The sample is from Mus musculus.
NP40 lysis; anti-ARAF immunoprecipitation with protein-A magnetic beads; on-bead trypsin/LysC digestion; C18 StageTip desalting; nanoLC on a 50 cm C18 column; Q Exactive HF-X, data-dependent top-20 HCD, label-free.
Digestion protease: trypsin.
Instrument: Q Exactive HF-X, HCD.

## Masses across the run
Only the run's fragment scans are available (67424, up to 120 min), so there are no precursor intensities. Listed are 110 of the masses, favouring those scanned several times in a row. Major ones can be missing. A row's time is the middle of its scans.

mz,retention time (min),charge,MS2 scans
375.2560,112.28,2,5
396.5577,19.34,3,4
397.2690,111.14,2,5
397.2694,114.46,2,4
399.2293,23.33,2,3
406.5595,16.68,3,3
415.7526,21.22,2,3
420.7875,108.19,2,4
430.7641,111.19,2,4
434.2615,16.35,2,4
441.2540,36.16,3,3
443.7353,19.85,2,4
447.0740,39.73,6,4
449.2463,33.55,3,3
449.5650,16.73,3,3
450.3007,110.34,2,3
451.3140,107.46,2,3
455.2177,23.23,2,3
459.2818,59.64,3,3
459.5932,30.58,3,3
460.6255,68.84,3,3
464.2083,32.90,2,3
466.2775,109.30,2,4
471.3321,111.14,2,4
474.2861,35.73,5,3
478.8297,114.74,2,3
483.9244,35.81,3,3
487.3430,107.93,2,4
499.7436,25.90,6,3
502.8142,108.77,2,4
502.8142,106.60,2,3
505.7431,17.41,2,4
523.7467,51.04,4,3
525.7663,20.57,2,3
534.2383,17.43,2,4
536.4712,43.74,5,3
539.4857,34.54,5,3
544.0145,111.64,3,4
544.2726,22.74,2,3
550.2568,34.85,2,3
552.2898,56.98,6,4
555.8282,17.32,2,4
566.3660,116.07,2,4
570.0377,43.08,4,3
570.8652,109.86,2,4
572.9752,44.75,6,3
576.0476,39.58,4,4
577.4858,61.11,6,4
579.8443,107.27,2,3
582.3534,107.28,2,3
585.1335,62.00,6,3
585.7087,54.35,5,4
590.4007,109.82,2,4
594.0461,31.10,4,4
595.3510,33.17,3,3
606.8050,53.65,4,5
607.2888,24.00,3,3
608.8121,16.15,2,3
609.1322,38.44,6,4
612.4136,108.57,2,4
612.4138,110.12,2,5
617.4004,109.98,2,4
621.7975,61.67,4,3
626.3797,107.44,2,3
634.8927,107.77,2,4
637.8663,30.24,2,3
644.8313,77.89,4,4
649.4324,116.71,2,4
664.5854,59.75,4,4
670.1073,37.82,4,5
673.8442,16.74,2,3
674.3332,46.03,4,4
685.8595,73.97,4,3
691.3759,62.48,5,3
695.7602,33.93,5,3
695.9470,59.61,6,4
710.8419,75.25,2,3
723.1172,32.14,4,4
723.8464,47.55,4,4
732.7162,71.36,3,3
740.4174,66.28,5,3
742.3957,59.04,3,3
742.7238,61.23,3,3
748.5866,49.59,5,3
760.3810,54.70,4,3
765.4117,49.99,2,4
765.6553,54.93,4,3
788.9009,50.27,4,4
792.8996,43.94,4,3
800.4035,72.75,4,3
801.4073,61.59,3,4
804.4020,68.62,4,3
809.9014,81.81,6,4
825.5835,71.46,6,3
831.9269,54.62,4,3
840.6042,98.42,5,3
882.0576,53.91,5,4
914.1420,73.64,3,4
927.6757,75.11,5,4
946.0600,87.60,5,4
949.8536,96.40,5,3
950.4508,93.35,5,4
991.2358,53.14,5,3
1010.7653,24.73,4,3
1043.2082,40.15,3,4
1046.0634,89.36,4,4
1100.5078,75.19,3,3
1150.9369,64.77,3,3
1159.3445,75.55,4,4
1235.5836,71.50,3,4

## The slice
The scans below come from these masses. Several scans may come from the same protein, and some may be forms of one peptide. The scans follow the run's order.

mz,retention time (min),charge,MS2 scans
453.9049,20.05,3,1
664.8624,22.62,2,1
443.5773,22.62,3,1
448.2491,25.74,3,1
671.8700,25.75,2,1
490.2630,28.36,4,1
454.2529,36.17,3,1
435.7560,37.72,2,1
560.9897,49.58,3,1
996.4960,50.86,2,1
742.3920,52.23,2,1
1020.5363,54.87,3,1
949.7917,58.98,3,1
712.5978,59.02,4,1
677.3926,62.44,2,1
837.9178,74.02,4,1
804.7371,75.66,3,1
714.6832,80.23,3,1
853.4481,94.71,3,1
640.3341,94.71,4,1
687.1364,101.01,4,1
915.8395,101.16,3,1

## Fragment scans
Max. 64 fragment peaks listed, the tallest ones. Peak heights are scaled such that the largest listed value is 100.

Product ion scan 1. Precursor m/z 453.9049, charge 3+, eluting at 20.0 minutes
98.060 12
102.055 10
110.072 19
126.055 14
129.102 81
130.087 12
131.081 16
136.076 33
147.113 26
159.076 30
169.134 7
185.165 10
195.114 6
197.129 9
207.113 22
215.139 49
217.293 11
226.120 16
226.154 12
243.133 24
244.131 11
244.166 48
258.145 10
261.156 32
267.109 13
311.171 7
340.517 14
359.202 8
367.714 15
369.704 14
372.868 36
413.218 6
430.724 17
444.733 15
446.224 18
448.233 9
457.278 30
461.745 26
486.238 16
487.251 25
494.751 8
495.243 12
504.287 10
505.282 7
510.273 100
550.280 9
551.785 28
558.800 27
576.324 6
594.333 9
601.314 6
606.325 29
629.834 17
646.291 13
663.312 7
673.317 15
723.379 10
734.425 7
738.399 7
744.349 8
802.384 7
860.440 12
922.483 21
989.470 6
Annotated peaks: 147.113 [y1+ +K], 261.156 [y2+ +N], 131.081 [y2++], 457.278 [y4+ +PV], 594.333 [y5+ +H], 723.379 [y6+ +E], 860.440 [y7+ +H], 430.724 [y7++], 989.470 [y8+ +E], 495.243 [y8++], 551.785 [y9++ +I], 601.314 [y10++ +V], 629.834 [y11++ +G], 159.076 [b2+ +TG], 258.145 [b3+ +V], 550.280 [b10++], 129.102 [y1-H2O+], 130.087 [y1-NH3+], 244.131 [y2-NH3+], 486.238 [y8-H2O++], 448.233 [prec-NH3+++], 311.171 [int PVN], 102.055 [E immonium], 110.072 [H immonium]
Candidates, best first:
- TGVIEHEHPVNK	99%
Protein: Disabled homolog 2 (Dab2, P98078)

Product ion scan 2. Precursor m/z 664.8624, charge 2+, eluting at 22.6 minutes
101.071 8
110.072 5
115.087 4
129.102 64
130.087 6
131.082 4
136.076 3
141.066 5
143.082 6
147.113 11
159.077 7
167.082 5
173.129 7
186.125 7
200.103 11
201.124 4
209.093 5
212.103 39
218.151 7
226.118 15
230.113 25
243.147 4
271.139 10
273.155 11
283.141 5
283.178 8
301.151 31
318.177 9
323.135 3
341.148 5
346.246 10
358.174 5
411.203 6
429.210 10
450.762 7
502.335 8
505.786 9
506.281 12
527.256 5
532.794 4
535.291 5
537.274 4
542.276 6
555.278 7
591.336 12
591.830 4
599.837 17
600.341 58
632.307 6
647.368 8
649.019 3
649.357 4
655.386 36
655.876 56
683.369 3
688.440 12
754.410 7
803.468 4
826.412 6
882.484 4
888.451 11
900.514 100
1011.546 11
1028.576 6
Annotated peaks: 147.113 [y1+ +K], 218.151 [y2+ +A], 346.246 [y3+ +K], 502.335 [y5+ +GV], 688.440 [y7+ +SV], 803.468 [y8+ +D], 900.514 [y9+ +P], 450.762 [y9++], 1028.576 [y10+ +Q], 159.077 [b2+ +AS], 230.113 [b3+ +A], 301.151 [b4+ +A], 429.210 [b5+ +Q], 129.102 [y1-H2O+], 130.087 [y1-NH3+], 201.124 [y2-NH3+], 1011.546 [y10-NH3+], 505.786 [y10-H2O++], 506.281 [y10-NH3++], 141.066 [b2-H2O+], 212.103 [b3-H2O+], 283.141 [b4-H2O+], 411.203 [b5-H2O+], 131.082 [a2+], 273.155 [a4+], 115.087 [int AA-CO], 143.082 [int AA], 200.103 [int AQ], 226.118 [int QP], 271.139 [int AAQ], 341.148 [int QPD], 358.174 [int SAAQ], 555.278 [int PDSVGV], 101.071 [Q immonium]
Candidates, best first:
- ASAAQPDSVGVKAK	99%
Protein: E3 ubiquitin/ISG15 ligase TRIM25 (Trim25, Q61510)

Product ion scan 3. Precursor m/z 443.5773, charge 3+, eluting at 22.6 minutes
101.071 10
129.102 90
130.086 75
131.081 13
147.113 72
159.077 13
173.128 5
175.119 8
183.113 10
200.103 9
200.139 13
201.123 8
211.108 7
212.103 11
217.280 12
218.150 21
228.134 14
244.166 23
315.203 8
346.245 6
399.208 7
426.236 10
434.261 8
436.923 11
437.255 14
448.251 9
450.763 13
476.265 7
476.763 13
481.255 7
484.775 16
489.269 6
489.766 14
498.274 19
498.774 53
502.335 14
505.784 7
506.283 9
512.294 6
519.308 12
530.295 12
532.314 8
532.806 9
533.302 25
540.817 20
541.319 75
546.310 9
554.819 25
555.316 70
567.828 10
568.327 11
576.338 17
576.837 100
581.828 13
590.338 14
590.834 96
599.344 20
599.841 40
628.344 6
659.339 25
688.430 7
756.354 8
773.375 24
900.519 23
The same neutral mass as scan 2, at another charge and at about the same time. Recurring here: scan 2's b2+, y1+, y2+, y3+, y5+, y7+, y9+ and y9++.
Annotated peaks: 147.113 [y1+ +K], 218.150 [y2+ +A], 346.245 [y3+ +K], 502.335 [y5+ +GV], 688.430 [y7+ +SV], 900.519 [y9+ +PD], 450.763 [y9++], 159.077 [b2+ +AS], 129.102 [y1-H2O+], 130.086 [y1-NH3+], 200.139 [y2-H2O+], 201.123 [y2-NH3+], 505.784 [y10-H2O++], 506.283 [y10-NH3++], 212.103 [b3-H2O+], 131.081 [a2+], 101.071 [Q immonium]
Candidates, best first:
- ASAAQPDSVGVKAK	99%
Protein: E3 ubiquitin/ISG15 ligase TRIM25 (Trim25, Q61510)
Another precursor seems to contribute: LNESQAPK (2+, m/z 443.73): 228.134 [b2+], 244.166 [y2+], 315.203 [y3+], 530.295 [y5+], 659.339 [y6+], 773.375 [y7+]

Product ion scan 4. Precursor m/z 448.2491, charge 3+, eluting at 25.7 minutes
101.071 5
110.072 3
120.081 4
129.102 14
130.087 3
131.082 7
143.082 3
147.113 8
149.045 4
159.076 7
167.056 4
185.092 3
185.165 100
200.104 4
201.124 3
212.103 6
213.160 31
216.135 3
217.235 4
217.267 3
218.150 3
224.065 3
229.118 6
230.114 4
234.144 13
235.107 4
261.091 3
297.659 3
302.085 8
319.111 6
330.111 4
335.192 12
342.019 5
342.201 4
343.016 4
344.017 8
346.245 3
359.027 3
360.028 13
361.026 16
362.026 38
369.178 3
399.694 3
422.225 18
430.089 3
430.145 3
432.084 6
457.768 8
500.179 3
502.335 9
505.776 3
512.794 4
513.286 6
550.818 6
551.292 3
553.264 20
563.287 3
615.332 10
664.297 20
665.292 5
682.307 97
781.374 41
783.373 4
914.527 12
Annotated peaks: 147.113 [y1+ +K], 218.150 [y2+ +A], 346.245 [y3+ +K], 502.335 [y5+ +GV], 914.527 [y9+], 457.768 [y9++], 159.076 [b2+ +AS], 230.114 [b3+ +A], 129.102 [y1-H2O+], 130.087 [y1-NH3+], 201.124 [y2-NH3+], 512.794 [y10-H2O++], 513.286 [y10-NH3++], 212.103 [b3-H2O+], 131.082 [a2+], 101.071 [Q immonium]
Candidates, best first:
- ASAAQPDSIGVKAK	90%
Protein: a variant or close relative of E3 ubiquitin/ISG15 ligase TRIM25 (Trim25, Q61510)
Another precursor seems to contribute: IVEMSTSK (2+, m/z 447.73): 213.160 [b2+], 234.144 [y2+], 335.192 [y3+], 342.201 [b3+], 422.225 [y4+], 553.264 [y5+], 682.307 [y6+], 781.374 [y7+]

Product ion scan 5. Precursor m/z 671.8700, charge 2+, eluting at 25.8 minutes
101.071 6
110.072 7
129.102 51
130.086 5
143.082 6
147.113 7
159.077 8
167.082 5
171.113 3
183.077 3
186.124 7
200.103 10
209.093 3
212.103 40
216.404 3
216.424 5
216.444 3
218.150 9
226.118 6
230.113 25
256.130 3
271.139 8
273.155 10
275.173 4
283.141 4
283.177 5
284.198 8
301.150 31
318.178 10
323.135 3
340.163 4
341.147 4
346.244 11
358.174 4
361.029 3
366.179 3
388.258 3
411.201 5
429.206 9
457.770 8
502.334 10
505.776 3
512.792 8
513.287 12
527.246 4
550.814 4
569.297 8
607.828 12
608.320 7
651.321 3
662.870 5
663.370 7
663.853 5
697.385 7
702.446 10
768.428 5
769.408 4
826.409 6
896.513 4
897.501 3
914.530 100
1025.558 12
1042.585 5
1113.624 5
The same neutral mass as scan 4, in a different charge state and at about the same time. Shared peaks include that scan's b2+, b3+, y1+, y2+, y3+, y5+, y9+ and y9++.
Annotated peaks: 147.113 [y1+ +K], 218.150 [y2+ +A], 346.244 [y3+ +K], 502.334 [y5+ +GV], 702.446 [y7+ +SI], 914.530 [y9+ +PD], 457.770 [y9++], 1042.585 [y10+ +Q], 1113.624 [y11+ +A], 159.077 [b2+ +AS], 230.113 [b3+ +A], 301.150 [b4+ +A], 429.206 [b5+ +Q], 129.102 [y1-H2O+], 130.086 [y1-NH3+], 896.513 [y9-H2O+], 897.501 [y9-NH3+], 1025.558 [y10-NH3+], 512.792 [y10-H2O++], 513.287 [y10-NH3++], 212.103 [b3-H2O+], 283.141 [b4-H2O+], 411.201 [b5-H2O+], 273.155 [a4+], 662.870 [prec-H2O++], 143.082 [int AA], 171.113 [int IG], 200.103 [int AQ], 226.118 [int QP], 271.139 [int AAQ], 341.147 [int QPD], 358.174 [int SAAQ], 101.071 [Q immonium], 663.370 [prec-H2O++ M+1]
Candidates, best first:
- ASAAQPDSIGVKAK	99%
Protein: a variant or close relative of E3 ubiquitin/ISG15 ligase TRIM25 (Trim25, Q61510)

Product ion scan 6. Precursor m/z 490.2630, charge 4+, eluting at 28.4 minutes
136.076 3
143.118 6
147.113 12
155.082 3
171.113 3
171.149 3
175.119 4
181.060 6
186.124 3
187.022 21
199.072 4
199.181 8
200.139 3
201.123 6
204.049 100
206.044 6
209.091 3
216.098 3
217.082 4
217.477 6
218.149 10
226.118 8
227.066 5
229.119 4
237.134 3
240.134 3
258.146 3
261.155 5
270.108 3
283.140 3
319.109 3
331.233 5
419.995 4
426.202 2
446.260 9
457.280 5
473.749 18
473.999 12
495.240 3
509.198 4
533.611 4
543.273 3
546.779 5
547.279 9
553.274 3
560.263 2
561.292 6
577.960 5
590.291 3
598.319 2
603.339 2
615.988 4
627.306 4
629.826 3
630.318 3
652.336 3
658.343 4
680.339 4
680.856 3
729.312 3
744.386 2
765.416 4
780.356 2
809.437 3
Compared with scan 1, this peptide measures about 598.33 Da heavier. Shared peaks include that scan's y1+, y2+, y4+, y8++ and y11++.
Annotated peaks: 147.113 [y1+ +K], 261.155 [y2+ +N], 457.280 [y4+ +PV], 495.240 [y8++], 629.826 [y11++ +GVI], 577.960 [y15+++], 533.611 [b14+++], 543.273 [y9-NH3++], 199.181 [a2+]
Candidates, best first:
- IIDEKTGVIEHEHPVNK	90%
Protein: Disabled homolog 2 (Dab2, P98078)

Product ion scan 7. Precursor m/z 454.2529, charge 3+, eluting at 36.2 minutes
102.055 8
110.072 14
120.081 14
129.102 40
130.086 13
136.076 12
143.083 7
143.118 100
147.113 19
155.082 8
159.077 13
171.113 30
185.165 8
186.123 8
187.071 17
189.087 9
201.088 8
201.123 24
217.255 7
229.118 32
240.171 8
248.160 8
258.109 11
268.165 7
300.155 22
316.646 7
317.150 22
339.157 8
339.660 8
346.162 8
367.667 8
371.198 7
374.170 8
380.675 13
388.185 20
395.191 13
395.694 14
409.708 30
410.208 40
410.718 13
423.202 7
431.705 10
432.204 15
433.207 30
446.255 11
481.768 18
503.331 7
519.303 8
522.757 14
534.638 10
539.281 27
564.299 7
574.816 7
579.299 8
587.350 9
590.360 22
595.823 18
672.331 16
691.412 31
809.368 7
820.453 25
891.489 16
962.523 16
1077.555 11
Annotated peaks: 147.113 [y1+ +K], 503.331 [y4+ +SLR], 590.360 [y5+ +S], 691.412 [y6+ +T], 820.453 [y7+ +E], 891.489 [y8+ +A], 962.523 [y9+ +A], 481.768 [y9++], 1077.555 [y10+ +D], 539.281 [y10++], 595.823 [y11++ +I], 171.113 [b2+ +AV], 129.102 [y1-H2O+], 130.086 [y1-NH3+], 143.118 [a2+], 258.109 [int DAA], 300.155 [int IDA], 102.055 [E immonium]
Candidates, best first:
- AVIDAAETSSLRK	99%
Protein: E3 ubiquitin/ISG15 ligase TRIM25 (Trim25, Q61510)

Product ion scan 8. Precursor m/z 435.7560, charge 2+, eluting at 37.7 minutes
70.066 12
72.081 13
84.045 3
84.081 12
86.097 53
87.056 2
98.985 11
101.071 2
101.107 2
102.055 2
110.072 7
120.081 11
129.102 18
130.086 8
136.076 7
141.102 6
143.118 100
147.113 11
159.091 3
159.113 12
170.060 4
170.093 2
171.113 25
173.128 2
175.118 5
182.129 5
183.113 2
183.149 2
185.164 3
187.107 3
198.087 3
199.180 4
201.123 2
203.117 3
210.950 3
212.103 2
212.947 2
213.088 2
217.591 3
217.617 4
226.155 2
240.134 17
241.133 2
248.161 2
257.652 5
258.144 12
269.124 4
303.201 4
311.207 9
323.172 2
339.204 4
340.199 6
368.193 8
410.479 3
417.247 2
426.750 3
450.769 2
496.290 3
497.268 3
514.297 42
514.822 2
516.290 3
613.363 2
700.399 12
Annotated peaks: 147.113 [y1+ +K], 303.201 [y3+ +GV], 417.247 [y4+ +N], 514.297 [y5+ +P], 257.652 [y5++], 613.363 [y6+ +V], 700.399 [y7+ +S], 171.113 [b2+ +GL], 258.144 [b3+ +S], 129.102 [y1-H2O+], 130.086 [y1-NH3+], 497.268 [y5-NH3+], 240.134 [b3-H2O+], 339.204 [b4-H2O+], 143.118 [a2+], 426.750 [prec-H2O++], 159.113 [int SV-CO], 173.128 [int LS-CO], 183.113 [int LS-H2O], 187.107 [int SV], 201.123 [int LS], 212.103 [int PN], 269.124 [int PNG], 368.193 [int VPNG], 70.066 [P immonium], 72.081 [V immonium], 84.081 [K-NH3 immonium], 86.097 [L/I immonium], 87.056 [N immonium], 101.107 [K immonium]
Candidates, best first:
- GLSVPNGVK	99%
Protein: Disabled homolog 2 (Dab2, P98078)

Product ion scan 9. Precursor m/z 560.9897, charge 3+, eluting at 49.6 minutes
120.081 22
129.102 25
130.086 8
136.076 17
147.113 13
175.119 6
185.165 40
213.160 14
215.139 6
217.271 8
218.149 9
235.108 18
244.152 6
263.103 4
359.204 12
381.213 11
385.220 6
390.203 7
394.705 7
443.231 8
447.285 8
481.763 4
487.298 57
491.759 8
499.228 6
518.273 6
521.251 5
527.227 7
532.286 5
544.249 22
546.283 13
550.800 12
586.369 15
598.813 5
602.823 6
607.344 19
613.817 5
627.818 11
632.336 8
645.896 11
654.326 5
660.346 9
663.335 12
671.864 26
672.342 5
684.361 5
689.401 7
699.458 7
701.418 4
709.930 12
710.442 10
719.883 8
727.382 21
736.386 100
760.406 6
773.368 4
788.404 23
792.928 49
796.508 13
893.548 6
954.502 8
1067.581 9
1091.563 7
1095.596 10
Annotated peaks: 147.113 [y1+ +K], 487.298 [y4+ +PSR], 244.152 [y4++], 586.369 [y5+ +V], 699.458 [y6+ +L], 796.508 [y7+ +P], 893.548 [y8+ +P], 447.285 [y8++], 645.896 [y11++ +LRQ], 709.930 [y12++ +Q], 263.103 [b2+ +DF], 660.346 [b5+ +QLR], 788.404 [b6+ +Q], 394.705 [b6++], 443.231 [b7++ +P], 491.759 [b8++ +P], 1095.596 [b9+ +L], 129.102 [y1-H2O+], 130.086 [y1-NH3+], 701.418 [y12-NH3++], 235.108 [a2+], 760.406 [a6+], 120.081 [F immonium]
Candidates, best first:
- DFQLRQPPLVPSRK	99%
Protein: Disabled homolog 2 (Dab2, P98078)

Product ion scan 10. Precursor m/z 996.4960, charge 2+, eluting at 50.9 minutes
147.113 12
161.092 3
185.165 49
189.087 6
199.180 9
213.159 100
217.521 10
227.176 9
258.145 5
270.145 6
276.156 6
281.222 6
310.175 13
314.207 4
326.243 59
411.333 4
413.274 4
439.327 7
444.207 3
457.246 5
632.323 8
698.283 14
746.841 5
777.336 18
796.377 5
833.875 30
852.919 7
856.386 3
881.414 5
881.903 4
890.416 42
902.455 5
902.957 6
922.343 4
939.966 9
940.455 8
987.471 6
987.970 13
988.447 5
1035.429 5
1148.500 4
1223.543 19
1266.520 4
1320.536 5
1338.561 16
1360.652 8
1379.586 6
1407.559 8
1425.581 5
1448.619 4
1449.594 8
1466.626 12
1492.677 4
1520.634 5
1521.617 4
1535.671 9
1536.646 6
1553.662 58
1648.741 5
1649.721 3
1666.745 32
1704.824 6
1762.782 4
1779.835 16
Annotated peaks: nothing assigned
Candidates, best first: not identified

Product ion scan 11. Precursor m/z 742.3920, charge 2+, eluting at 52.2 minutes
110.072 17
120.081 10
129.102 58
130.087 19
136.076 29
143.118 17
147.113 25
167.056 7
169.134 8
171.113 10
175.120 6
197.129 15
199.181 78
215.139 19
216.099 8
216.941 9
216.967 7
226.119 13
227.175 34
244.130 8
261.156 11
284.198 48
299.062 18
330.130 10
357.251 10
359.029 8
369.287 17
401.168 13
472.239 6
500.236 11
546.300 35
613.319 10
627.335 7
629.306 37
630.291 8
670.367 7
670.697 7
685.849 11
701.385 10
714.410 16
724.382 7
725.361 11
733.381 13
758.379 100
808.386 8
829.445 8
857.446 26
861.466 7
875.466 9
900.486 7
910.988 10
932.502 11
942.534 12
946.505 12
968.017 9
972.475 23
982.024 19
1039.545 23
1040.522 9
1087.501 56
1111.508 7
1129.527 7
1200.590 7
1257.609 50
Annotated peaks: 147.113 [y1+ +K], 546.300 [y5+], 758.379 [y7+ +PD], 857.446 [y8+ +V], 972.475 [y9+ +D], 1087.501 [y10+ +D], 1200.590 [y11+ +I], 1257.609 [y12+ +G], 629.306 [y12++], 685.849 [y13++ +I], 227.175 [b2+ +LI], 284.198 [b3+ +G], 627.335 [b6+ +IDD], 129.102 [y1-H2O+], 130.087 [y1-NH3+], 244.130 [y2-H2O+], 199.181 [a2+], 733.381 [prec-H2O++], 143.118 [int IG-CO], 169.134 [int VP-CO], 171.113 [int IG], 197.129 [int VP], 330.130 [int DDV], 401.168 [int GIDD]
Candidates, best first:
- LIGIDDVPDARGDK	99%
Protein: Disabled homolog 2 (Dab2, P98078)

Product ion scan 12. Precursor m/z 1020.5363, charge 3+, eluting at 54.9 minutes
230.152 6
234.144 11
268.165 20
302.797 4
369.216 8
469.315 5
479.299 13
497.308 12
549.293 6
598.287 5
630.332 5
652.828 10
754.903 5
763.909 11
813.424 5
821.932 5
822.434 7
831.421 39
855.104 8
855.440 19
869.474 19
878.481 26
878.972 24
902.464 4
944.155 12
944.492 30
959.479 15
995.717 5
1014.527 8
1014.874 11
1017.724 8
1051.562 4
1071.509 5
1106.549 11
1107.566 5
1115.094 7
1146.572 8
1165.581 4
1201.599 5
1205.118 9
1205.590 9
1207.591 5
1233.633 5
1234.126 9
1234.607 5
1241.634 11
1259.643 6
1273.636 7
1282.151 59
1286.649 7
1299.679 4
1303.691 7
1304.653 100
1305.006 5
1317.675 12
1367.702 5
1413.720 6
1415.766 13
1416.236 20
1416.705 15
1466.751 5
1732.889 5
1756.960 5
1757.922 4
Annotated peaks: 234.144 [y2+ +SK], 549.293 [y5+ +SLD], 831.421 [y8+ +PGQ], 902.464 [y9+ +A], 959.479 [y10+ +G], 1106.549 [y11+ +F], 1207.591 [y12+ +T], 1304.653 [y13+ +P], 652.828 [y13++], 878.972 [y17++], 1205.118 [y23++], 1233.633 [y24++ +G], 1282.151 [y25++ +P], 1317.675 [y26++ +A], 944.155 [y28+++ +PV], 230.152 [b2+ +KT], 497.308 [b5+ +PVA], 1303.691 [b13+], 821.932 [b16++ +PNK], 878.481 [b17++ +L], 1115.094 [b22++], 1299.679 [b26++], 1413.720 [b28++ +LD], 813.424 [y8-H2O+], 1273.636 [y25-NH3++], 479.299 [b5-H2O+], 1051.562 [b11-H2O+], 1286.649 [b13-NH3+], 869.474 [b17-H2O++], 469.315 [a5+], 1014.527 [prec-H2O+++], 1014.874 [prec-NH3+++], 268.165 [int PVA], 369.216 [int TPVA], 598.287 [int PGQSLD], 822.434 [b16++ M+1], 944.492 [y28+++ M+1], 1234.126 [y24++ M+1]
Candidates, best first:
- KTPVAPGPPSHFSPNKLPTFGAPGQSLDSK	99%
Protein: E3 ubiquitin/ISG15 ligase TRIM25 (Trim25, Q61510)

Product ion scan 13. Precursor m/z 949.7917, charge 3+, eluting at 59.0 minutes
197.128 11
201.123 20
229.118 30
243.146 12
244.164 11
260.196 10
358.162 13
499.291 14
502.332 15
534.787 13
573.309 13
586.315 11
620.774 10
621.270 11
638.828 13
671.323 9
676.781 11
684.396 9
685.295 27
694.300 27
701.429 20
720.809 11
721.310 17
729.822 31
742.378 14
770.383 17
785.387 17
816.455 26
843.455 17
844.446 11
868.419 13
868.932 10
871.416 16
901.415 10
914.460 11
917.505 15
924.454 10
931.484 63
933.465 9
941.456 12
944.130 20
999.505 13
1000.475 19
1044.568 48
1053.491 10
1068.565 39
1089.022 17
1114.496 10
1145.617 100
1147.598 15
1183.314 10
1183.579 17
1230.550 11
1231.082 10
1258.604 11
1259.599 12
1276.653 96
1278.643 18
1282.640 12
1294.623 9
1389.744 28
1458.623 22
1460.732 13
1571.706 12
Annotated peaks: 260.196 [y2+ +LK], 502.332 [y4+ +NK], 701.429 [y6+ +QA], 816.455 [y7+ +D], 931.484 [y8+ +D], 1044.568 [y9+ +L], 1145.617 [y10+ +T], 573.309 [y10++], 1276.653 [y11+ +M], 638.828 [y11++], 1389.744 [y12+ +L], 924.454 [y17++], 1053.491 [y19++ +EE], 1089.022 [y20++ +A], 229.118 [b2+ +VE], 358.162 [b3+ +E], 671.323 [b6+ +ANK], 742.378 [b7+ +A], 871.416 [b8+ +E], 1000.475 [b9+ +E], 1114.496 [b10+ +N], 694.300 [b13++ +GSE], 1458.623 [b14+ +A], 729.822 [b14++], 1571.706 [b15+ +L], 1230.550 [b23++], 684.396 [y6-NH3+], 914.460 [y8-NH3+], 620.774 [b12-H2O++], 621.270 [b12-NH3++], 685.295 [b13-H2O++], 720.809 [b14-H2O++], 721.310 [b14-NH3++], 201.123 [a2+], 944.130 [prec-NH3+++], 243.146 [int NK]
Candidates, best first:
- VEEANKAEENGSEALMTLDDQANKLK	99%
Protein: Disabled homolog 2 (Dab2, P98078)

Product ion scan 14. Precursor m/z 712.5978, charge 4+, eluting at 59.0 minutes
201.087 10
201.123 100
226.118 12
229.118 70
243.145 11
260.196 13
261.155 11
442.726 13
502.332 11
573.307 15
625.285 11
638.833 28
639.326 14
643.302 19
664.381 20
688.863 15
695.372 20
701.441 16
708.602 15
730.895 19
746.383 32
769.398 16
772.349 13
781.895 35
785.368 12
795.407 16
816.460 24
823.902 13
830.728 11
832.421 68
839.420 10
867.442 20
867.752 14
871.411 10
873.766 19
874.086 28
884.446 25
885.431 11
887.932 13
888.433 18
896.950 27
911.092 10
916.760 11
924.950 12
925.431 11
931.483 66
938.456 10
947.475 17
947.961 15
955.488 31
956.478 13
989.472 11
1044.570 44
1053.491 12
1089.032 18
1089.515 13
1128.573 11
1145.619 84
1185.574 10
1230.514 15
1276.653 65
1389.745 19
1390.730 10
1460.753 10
Same neutral mass as scan 13, in a different charge state and at about the same time. Recurring here: that scan's y9+, y10+, y10++, y11+, y11++, y12+, y19++ and y20++.
Annotated peaks: 260.196 [y2+ +LK], 502.332 [y4+ +NK], 701.441 [y6+ +QA], 816.460 [y7+ +D], 931.483 [y8+ +D], 1044.570 [y9+ +L], 1145.619 [y10+ +T], 573.307 [y10++], 1276.653 [y11+ +M], 638.833 [y11++], 1389.745 [y12+ +L], 695.372 [y12++], 1460.753 [y13+ +A], 730.895 [y13++], 795.407 [y14++ +E], 867.442 [y16++ +GS], 1053.491 [y19++ +EEN], 1089.032 [y20++ +A], 830.728 [y23+++ +ANK], 873.766 [y24+++ +E], 916.760 [y25+++ +E], 229.118 [b2+ +VE], 871.411 [b8+], 1128.573 [y10-NH3+], 201.123 [a2+], 201.087 [int EA], 243.145 [int NK]
Candidates, best first:
- VEEANKAEENGSEALMTLDDQANKLK	99%
Protein: Disabled homolog 2 (Dab2, P98078)

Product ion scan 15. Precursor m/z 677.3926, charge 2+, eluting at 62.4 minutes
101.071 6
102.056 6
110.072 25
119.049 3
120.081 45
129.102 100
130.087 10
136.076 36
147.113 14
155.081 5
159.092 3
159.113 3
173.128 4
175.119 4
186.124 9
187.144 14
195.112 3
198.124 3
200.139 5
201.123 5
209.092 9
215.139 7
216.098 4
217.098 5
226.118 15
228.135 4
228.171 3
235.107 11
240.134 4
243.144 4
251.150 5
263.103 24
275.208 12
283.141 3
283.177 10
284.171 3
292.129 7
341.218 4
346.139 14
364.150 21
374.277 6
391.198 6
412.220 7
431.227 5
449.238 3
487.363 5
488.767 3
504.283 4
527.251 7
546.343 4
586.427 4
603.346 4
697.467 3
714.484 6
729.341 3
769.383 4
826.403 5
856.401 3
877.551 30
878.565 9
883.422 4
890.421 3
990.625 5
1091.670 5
Annotated peaks: 147.113 [y1+ +K], 275.208 [y2+ +K], 374.277 [y3+ +V], 487.363 [y4+ +L], 586.427 [y5+ +V], 714.484 [y6+ +Q], 877.551 [y7+ +Y], 990.625 [y8+ +I], 1091.670 [y9+ +T], 546.343 [y9++], 263.103 [b2+ +FD], 364.150 [b3+ +T], 129.102 [y1-H2O+], 130.087 [y1-NH3+], 697.467 [y6-NH3+], 346.139 [b3-H2O+], 235.107 [a2+], 187.144 [int TI-CO], 200.139 [int QV-CO], 215.139 [int TI], 228.135 [int QV], 228.171 [int VK], 292.129 [int YQ], 341.218 [int QVL], 391.198 [int YQV], 504.283 [int IYQV], 101.071 [Q immonium], 120.081 [F immonium], 136.076 [Y immonium]
Candidates, best first:
- FDTIYQVLVKK	99%
Protein: E3 ubiquitin/ISG15 ligase TRIM25 (Trim25, Q61510)

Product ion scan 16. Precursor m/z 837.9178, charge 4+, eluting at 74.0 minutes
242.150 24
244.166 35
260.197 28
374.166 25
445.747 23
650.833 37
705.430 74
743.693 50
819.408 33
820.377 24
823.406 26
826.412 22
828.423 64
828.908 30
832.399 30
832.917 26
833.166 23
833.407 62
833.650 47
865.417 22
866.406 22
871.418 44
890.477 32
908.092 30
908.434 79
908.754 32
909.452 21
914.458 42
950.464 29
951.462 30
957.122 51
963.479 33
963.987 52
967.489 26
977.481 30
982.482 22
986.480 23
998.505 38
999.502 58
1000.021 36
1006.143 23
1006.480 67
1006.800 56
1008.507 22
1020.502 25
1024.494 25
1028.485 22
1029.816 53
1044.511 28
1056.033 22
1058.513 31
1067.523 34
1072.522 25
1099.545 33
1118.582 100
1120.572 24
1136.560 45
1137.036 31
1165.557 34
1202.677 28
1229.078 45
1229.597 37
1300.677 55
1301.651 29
Annotated peaks: nothing assigned
Candidates, best first: no confident match

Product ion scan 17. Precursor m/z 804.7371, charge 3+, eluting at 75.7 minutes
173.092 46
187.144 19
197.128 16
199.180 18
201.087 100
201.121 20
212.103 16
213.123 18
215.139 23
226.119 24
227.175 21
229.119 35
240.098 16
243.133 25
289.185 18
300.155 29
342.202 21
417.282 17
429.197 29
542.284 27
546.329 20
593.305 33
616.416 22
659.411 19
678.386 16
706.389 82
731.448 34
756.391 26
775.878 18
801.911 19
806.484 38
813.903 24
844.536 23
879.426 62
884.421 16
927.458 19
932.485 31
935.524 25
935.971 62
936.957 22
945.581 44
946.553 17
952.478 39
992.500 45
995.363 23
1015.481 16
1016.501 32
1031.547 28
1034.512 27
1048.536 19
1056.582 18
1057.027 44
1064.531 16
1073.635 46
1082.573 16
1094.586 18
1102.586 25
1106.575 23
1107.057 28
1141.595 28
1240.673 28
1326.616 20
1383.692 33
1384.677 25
Annotated peaks: 289.185 [y3+ +AAK], 417.282 [y4+ +K], 546.329 [y5+ +E], 659.411 [y6+ +L], 806.484 [y7+ +F], 935.524 [y8+ +E], 1082.573 [y9+ +F], 1383.692 [y12+ +GDE], 756.391 [y13++ +K], 813.903 [y14++ +D], 879.426 [y15++ +M], 935.971 [y16++ +I], 992.500 [y17++ +L], 1057.027 [y18++ +E], 1106.575 [y19++ +V], 201.087 [b2+ +AE], 300.155 [b3+ +V], 429.197 [b4+ +E], 542.284 [b5+ +L], 201.121 [y2-NH3+], 927.458 [y16-NH3++], 1048.536 [y18-NH3++], 173.092 [a2+], 199.180 [int LI-CO], 215.139 [int EL-CO], 227.175 [int LI], 229.119 [int EV], 243.133 [int EL], 342.202 [int VEL]
Candidates, best first:
- AEVELIMDKGDEFEFLEKAAK	99%
Protein: E3 ubiquitin/ISG15 ligase TRIM25 (Trim25, Q61510)

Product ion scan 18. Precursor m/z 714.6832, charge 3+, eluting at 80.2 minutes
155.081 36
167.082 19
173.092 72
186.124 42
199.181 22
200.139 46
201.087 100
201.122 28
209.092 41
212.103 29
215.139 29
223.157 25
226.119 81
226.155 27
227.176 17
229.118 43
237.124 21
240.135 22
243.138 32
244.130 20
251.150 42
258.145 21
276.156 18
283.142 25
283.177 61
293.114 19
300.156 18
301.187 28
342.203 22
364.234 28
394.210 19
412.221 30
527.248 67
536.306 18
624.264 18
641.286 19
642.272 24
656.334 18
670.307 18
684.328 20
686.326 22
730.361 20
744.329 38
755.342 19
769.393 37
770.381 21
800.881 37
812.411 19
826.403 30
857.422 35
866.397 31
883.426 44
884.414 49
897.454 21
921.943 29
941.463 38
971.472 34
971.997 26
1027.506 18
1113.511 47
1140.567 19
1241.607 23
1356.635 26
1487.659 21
Relative to scan 17, the neutral mass is about 270.16 Da lighter. The peaks in common include scan 17's b2+ and b3+. Shifted by that mass, divided by the ion's charge: scan 17's y9+ to 812.411 (y6+ here), y12+ to 1113.511 (y9+ here), y15++ to 744.329 (y12++ here), y16++ to 800.881 (y13++ here), y17++ to 857.422 (y14++ here).
Annotated peaks: 276.156 [y2+ +EK], 536.306 [y4+ +FL], 812.411 [y6+ +FE], 941.463 [y7+ +E], 1113.511 [y9+ +GD], 1241.607 [y10+ +K], 1356.635 [y11+ +D], 1487.659 [y12+ +M], 744.329 [y12++], 800.881 [y13++ +I], 857.422 [y14++ +L], 921.943 [y15++ +E], 971.472 [y16++ +V], 201.087 [b2+ +AE], 300.156 [b3+ +V], 258.145 [y2-H2O+], 670.307 [y11-NH3++], 883.426 [b8-H2O+], 173.092 [a2+], 342.203 [int VEL]
Candidates, best first:
- AEVELIMDKGDEFEFLEK	99%
Protein: E3 ubiquitin/ISG15 ligase TRIM25 (Trim25, Q61510)

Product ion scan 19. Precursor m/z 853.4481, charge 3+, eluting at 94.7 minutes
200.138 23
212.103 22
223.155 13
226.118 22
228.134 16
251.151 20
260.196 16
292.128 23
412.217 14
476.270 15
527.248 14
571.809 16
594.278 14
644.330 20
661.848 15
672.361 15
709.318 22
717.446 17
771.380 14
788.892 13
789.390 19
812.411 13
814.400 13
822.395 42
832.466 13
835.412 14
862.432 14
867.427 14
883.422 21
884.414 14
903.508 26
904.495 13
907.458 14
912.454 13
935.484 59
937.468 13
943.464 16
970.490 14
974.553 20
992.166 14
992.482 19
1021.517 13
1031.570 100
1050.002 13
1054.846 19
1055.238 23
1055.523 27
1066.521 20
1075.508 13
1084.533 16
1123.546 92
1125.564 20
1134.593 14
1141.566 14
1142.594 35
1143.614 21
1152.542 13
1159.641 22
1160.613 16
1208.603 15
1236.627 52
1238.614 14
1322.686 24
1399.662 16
Annotated peaks: 260.196 [y2+ +LK], 476.270 [y4+ +SE], 717.446 [y6+ +LK], 832.466 [y7+ +D], 903.508 [y8+ +A], 974.553 [y9+ +A], 1031.570 [y10+ +G], 1159.641 [y11+ +Q], 1322.686 [y12+ +Y], 661.848 [y12++], 812.411 [y15++ +MGI], 594.278 [b5+], 709.318 [b6+ +D], 822.395 [b7+ +L], 935.484 [b8+ +I], 1066.521 [b9+ +M], 1123.546 [b10+ +G], 1236.627 [b11+ +I], 1142.594 [y11-NH3+], 571.809 [y11-NH3++], 1141.566 [b21-NH3++], 292.128 [int YQ]
Candidates, best first:
- IDLDHDLIMGIYQGAADLKSELK	99%
Protein: E3 ubiquitin/ISG15 ligase TRIM25 (Trim25, Q61510)

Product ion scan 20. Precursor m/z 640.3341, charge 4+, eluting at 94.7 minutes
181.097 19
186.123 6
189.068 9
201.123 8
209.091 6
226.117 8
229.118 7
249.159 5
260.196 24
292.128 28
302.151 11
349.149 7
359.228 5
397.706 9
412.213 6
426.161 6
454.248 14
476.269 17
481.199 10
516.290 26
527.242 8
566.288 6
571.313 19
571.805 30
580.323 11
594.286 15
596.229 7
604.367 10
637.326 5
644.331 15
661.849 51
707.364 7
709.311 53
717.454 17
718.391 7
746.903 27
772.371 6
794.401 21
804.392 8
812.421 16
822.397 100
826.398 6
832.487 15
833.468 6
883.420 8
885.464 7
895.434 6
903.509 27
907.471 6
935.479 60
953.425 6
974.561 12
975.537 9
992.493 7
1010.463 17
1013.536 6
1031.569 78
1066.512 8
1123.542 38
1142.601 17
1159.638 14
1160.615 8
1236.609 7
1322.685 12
The same neutral mass as scan 19, at another charge and at about the same time. The peaks in common include scan 19's y6+, y8+, y9+, y10+, y11+, y12+, y12++ and y15++.
Annotated peaks: 260.196 [y2+ +LK], 476.269 [y4+ +SE], 604.367 [y5+ +K], 717.454 [y6+ +L], 359.228 [y6++], 832.487 [y7+ +D], 903.509 [y8+ +A], 974.561 [y9+ +A], 1031.569 [y10+ +G], 516.290 [y10++], 1159.638 [y11+ +Q], 580.323 [y11++], 1322.685 [y12+ +Y], 661.849 [y12++], 718.391 [y13++ +I], 746.903 [y14++ +G], 812.421 [y15++ +M], 229.118 [b2+ +ID], 594.286 [b5+ +LDH], 709.311 [b6+ +D], 822.397 [b7+ +L], 935.479 [b8+ +I], 1066.512 [b9+ +M], 1123.542 [b10+ +G], 1236.609 [b11+ +I], 1142.601 [y11-NH3+], 571.313 [y11-H2O++], 571.805 [y11-NH3++], 804.392 [b7-H2O+], 201.123 [a2+], 566.288 [a5+], 794.401 [a7+], 189.068 [int MG], 292.128 [int YQ], 302.151 [int IMG], 349.149 [int YQG], 481.199 [int DLDH]
Candidates, best first:
- IDLDHDLIMGIYQGAADLKSELK	99%
Protein: E3 ubiquitin/ISG15 ligase TRIM25 (Trim25, Q61510)

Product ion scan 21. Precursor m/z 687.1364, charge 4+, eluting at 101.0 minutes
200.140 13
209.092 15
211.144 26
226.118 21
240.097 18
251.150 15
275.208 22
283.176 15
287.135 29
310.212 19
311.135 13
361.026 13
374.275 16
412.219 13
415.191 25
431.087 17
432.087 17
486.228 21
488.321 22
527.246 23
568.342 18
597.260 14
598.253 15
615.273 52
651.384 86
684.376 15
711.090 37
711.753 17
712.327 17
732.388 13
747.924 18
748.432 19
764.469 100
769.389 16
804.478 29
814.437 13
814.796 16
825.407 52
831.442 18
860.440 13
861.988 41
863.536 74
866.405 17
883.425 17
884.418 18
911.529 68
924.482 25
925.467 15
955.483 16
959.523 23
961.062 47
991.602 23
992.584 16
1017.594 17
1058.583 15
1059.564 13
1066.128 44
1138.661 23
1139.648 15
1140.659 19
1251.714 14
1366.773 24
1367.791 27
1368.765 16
Annotated peaks: 275.208 [y2+ +KK], 374.275 [y3+ +V], 488.321 [y4+ +N], 651.384 [y5+ +Y], 764.469 [y6+ +I], 863.536 [y7+ +V], 991.602 [y8+ +Q], 1138.661 [y9+ +F], 1366.773 [y11+ +DL], 804.478 [y13++ +LK], 861.988 [y14++ +D], 911.529 [y15++ +V], 961.062 [y16++ +V], 1017.594 [y17++ +L], 1066.128 [y18++ +P], 711.090 [y18+++], 287.135 [b3+ +TGQ], 415.191 [b4+ +Q], 486.228 [b5+ +A], 615.273 [b6+ +E], 712.327 [b7+ +P], 825.407 [b8+ +L], 924.482 [b9+ +V], 597.260 [b6-H2O+], 598.253 [b6-NH3+], 211.144 [int PL], 310.212 [int PLV]
Candidates, best first:
- TGQQAEPLVVDLKDLFQVIYNVKK	99%
Protein: Disabled homolog 2 (Dab2, P98078)

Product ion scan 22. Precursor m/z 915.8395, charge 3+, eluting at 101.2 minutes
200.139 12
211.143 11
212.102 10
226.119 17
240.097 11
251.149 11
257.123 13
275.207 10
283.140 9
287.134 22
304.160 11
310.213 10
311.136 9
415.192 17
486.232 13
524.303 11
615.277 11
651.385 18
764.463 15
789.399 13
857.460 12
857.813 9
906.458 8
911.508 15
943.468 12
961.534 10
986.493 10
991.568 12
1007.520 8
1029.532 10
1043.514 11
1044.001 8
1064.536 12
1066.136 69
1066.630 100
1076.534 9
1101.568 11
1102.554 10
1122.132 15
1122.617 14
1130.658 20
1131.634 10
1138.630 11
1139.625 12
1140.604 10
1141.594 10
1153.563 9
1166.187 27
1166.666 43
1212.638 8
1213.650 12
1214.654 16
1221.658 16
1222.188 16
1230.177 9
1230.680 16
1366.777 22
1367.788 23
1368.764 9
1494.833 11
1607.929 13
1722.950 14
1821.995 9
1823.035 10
The same neutral mass as scan 21, at another charge and at about the same time. Recurring here: scan 21's b4+, b5+, b6+, y2+, y5+, y6+, y11+ and y18++.
Annotated peaks: 275.207 [y2+ +KK], 651.385 [y5+ +YNV], 764.463 [y6+ +I], 1366.777 [y11+], 1607.929 [y13+ +LK], 1722.950 [y14+ +D], 1066.136 [y18++], 1130.658 [y19++ +E], 1166.187 [y20++ +A], 1230.177 [y21++ +Q], 287.134 [b3+ +TGQ], 415.192 [b4+ +Q], 486.232 [b5+ +A], 615.277 [b6+ +E], 1122.132 [y19-NH3++], 906.458 [b9-H2O+], 310.213 [int PLV], 1066.630 [y18++ M+1], 1230.680 [y21++ M+1], 1367.788 [y11+ M+1]
Candidates, best first:
- TGQQAEPLVVDLKDLFQVIYNVKK	90%
Protein: Disabled homolog 2 (Dab2, P98078)

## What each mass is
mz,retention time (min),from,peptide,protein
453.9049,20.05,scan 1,TGVIEHEHPVNK,Dab2
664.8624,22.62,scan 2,ASAAQPDSVGVKAK,Trim25
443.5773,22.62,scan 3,ASAAQPDSVGVKAK,Trim25
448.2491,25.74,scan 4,ASAAQPDSIGVKAK,a variant or close relative of Trim25
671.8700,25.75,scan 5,ASAAQPDSIGVKAK,a variant or close relative of Trim25
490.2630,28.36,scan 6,IIDEKTGVIEHEHPVNK,Dab2
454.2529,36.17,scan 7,AVIDAAETSSLRK,Trim25
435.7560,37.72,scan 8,GLSVPNGVK,Dab2
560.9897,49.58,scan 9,DFQLRQPPLVPSRK,Dab2
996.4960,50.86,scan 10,unassigned,-
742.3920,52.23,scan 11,LIGIDDVPDARGDK,Dab2
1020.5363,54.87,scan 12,KTPVAPGPPSHFSPNKLPTFGAPGQSLDSK,Trim25
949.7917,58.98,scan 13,VEEANKAEENGSEALMTLDDQANKLK,Dab2
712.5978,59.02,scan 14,VEEANKAEENGSEALMTLDDQANKLK,Dab2
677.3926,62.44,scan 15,FDTIYQVLVKK,Trim25
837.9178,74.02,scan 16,unassigned,-
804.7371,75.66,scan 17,AEVELIMDKGDEFEFLEKAAK,Trim25
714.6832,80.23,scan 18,AEVELIMDKGDEFEFLEK,Trim25
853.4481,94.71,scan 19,IDLDHDLIMGIYQGAADLKSELK,Trim25
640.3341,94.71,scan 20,IDLDHDLIMGIYQGAADLKSELK,Trim25
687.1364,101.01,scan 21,TGQQAEPLVVDLKDLFQVIYNVKK,Dab2
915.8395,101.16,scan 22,TGQQAEPLVVDLKDLFQVIYNVKK,Dab2

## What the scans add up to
- Scans 1, 6, 8, 9, 11, 13, 14, 21 and 22: 7 peptides of Disabled homolog 2 (Dab2, P98078). These scans cover residues 54-67, 104-120, 151-174, 182-207, 405-413 and 655-668 of its 766 residues.
- Scans 2, 3, 4, 5, 7, 12, 15, 17, 18, 19 and 20: 8 peptides of E3 ubiquitin/ISG15 ligase TRIM25 (Trim25, Q61510) or of its close relatives.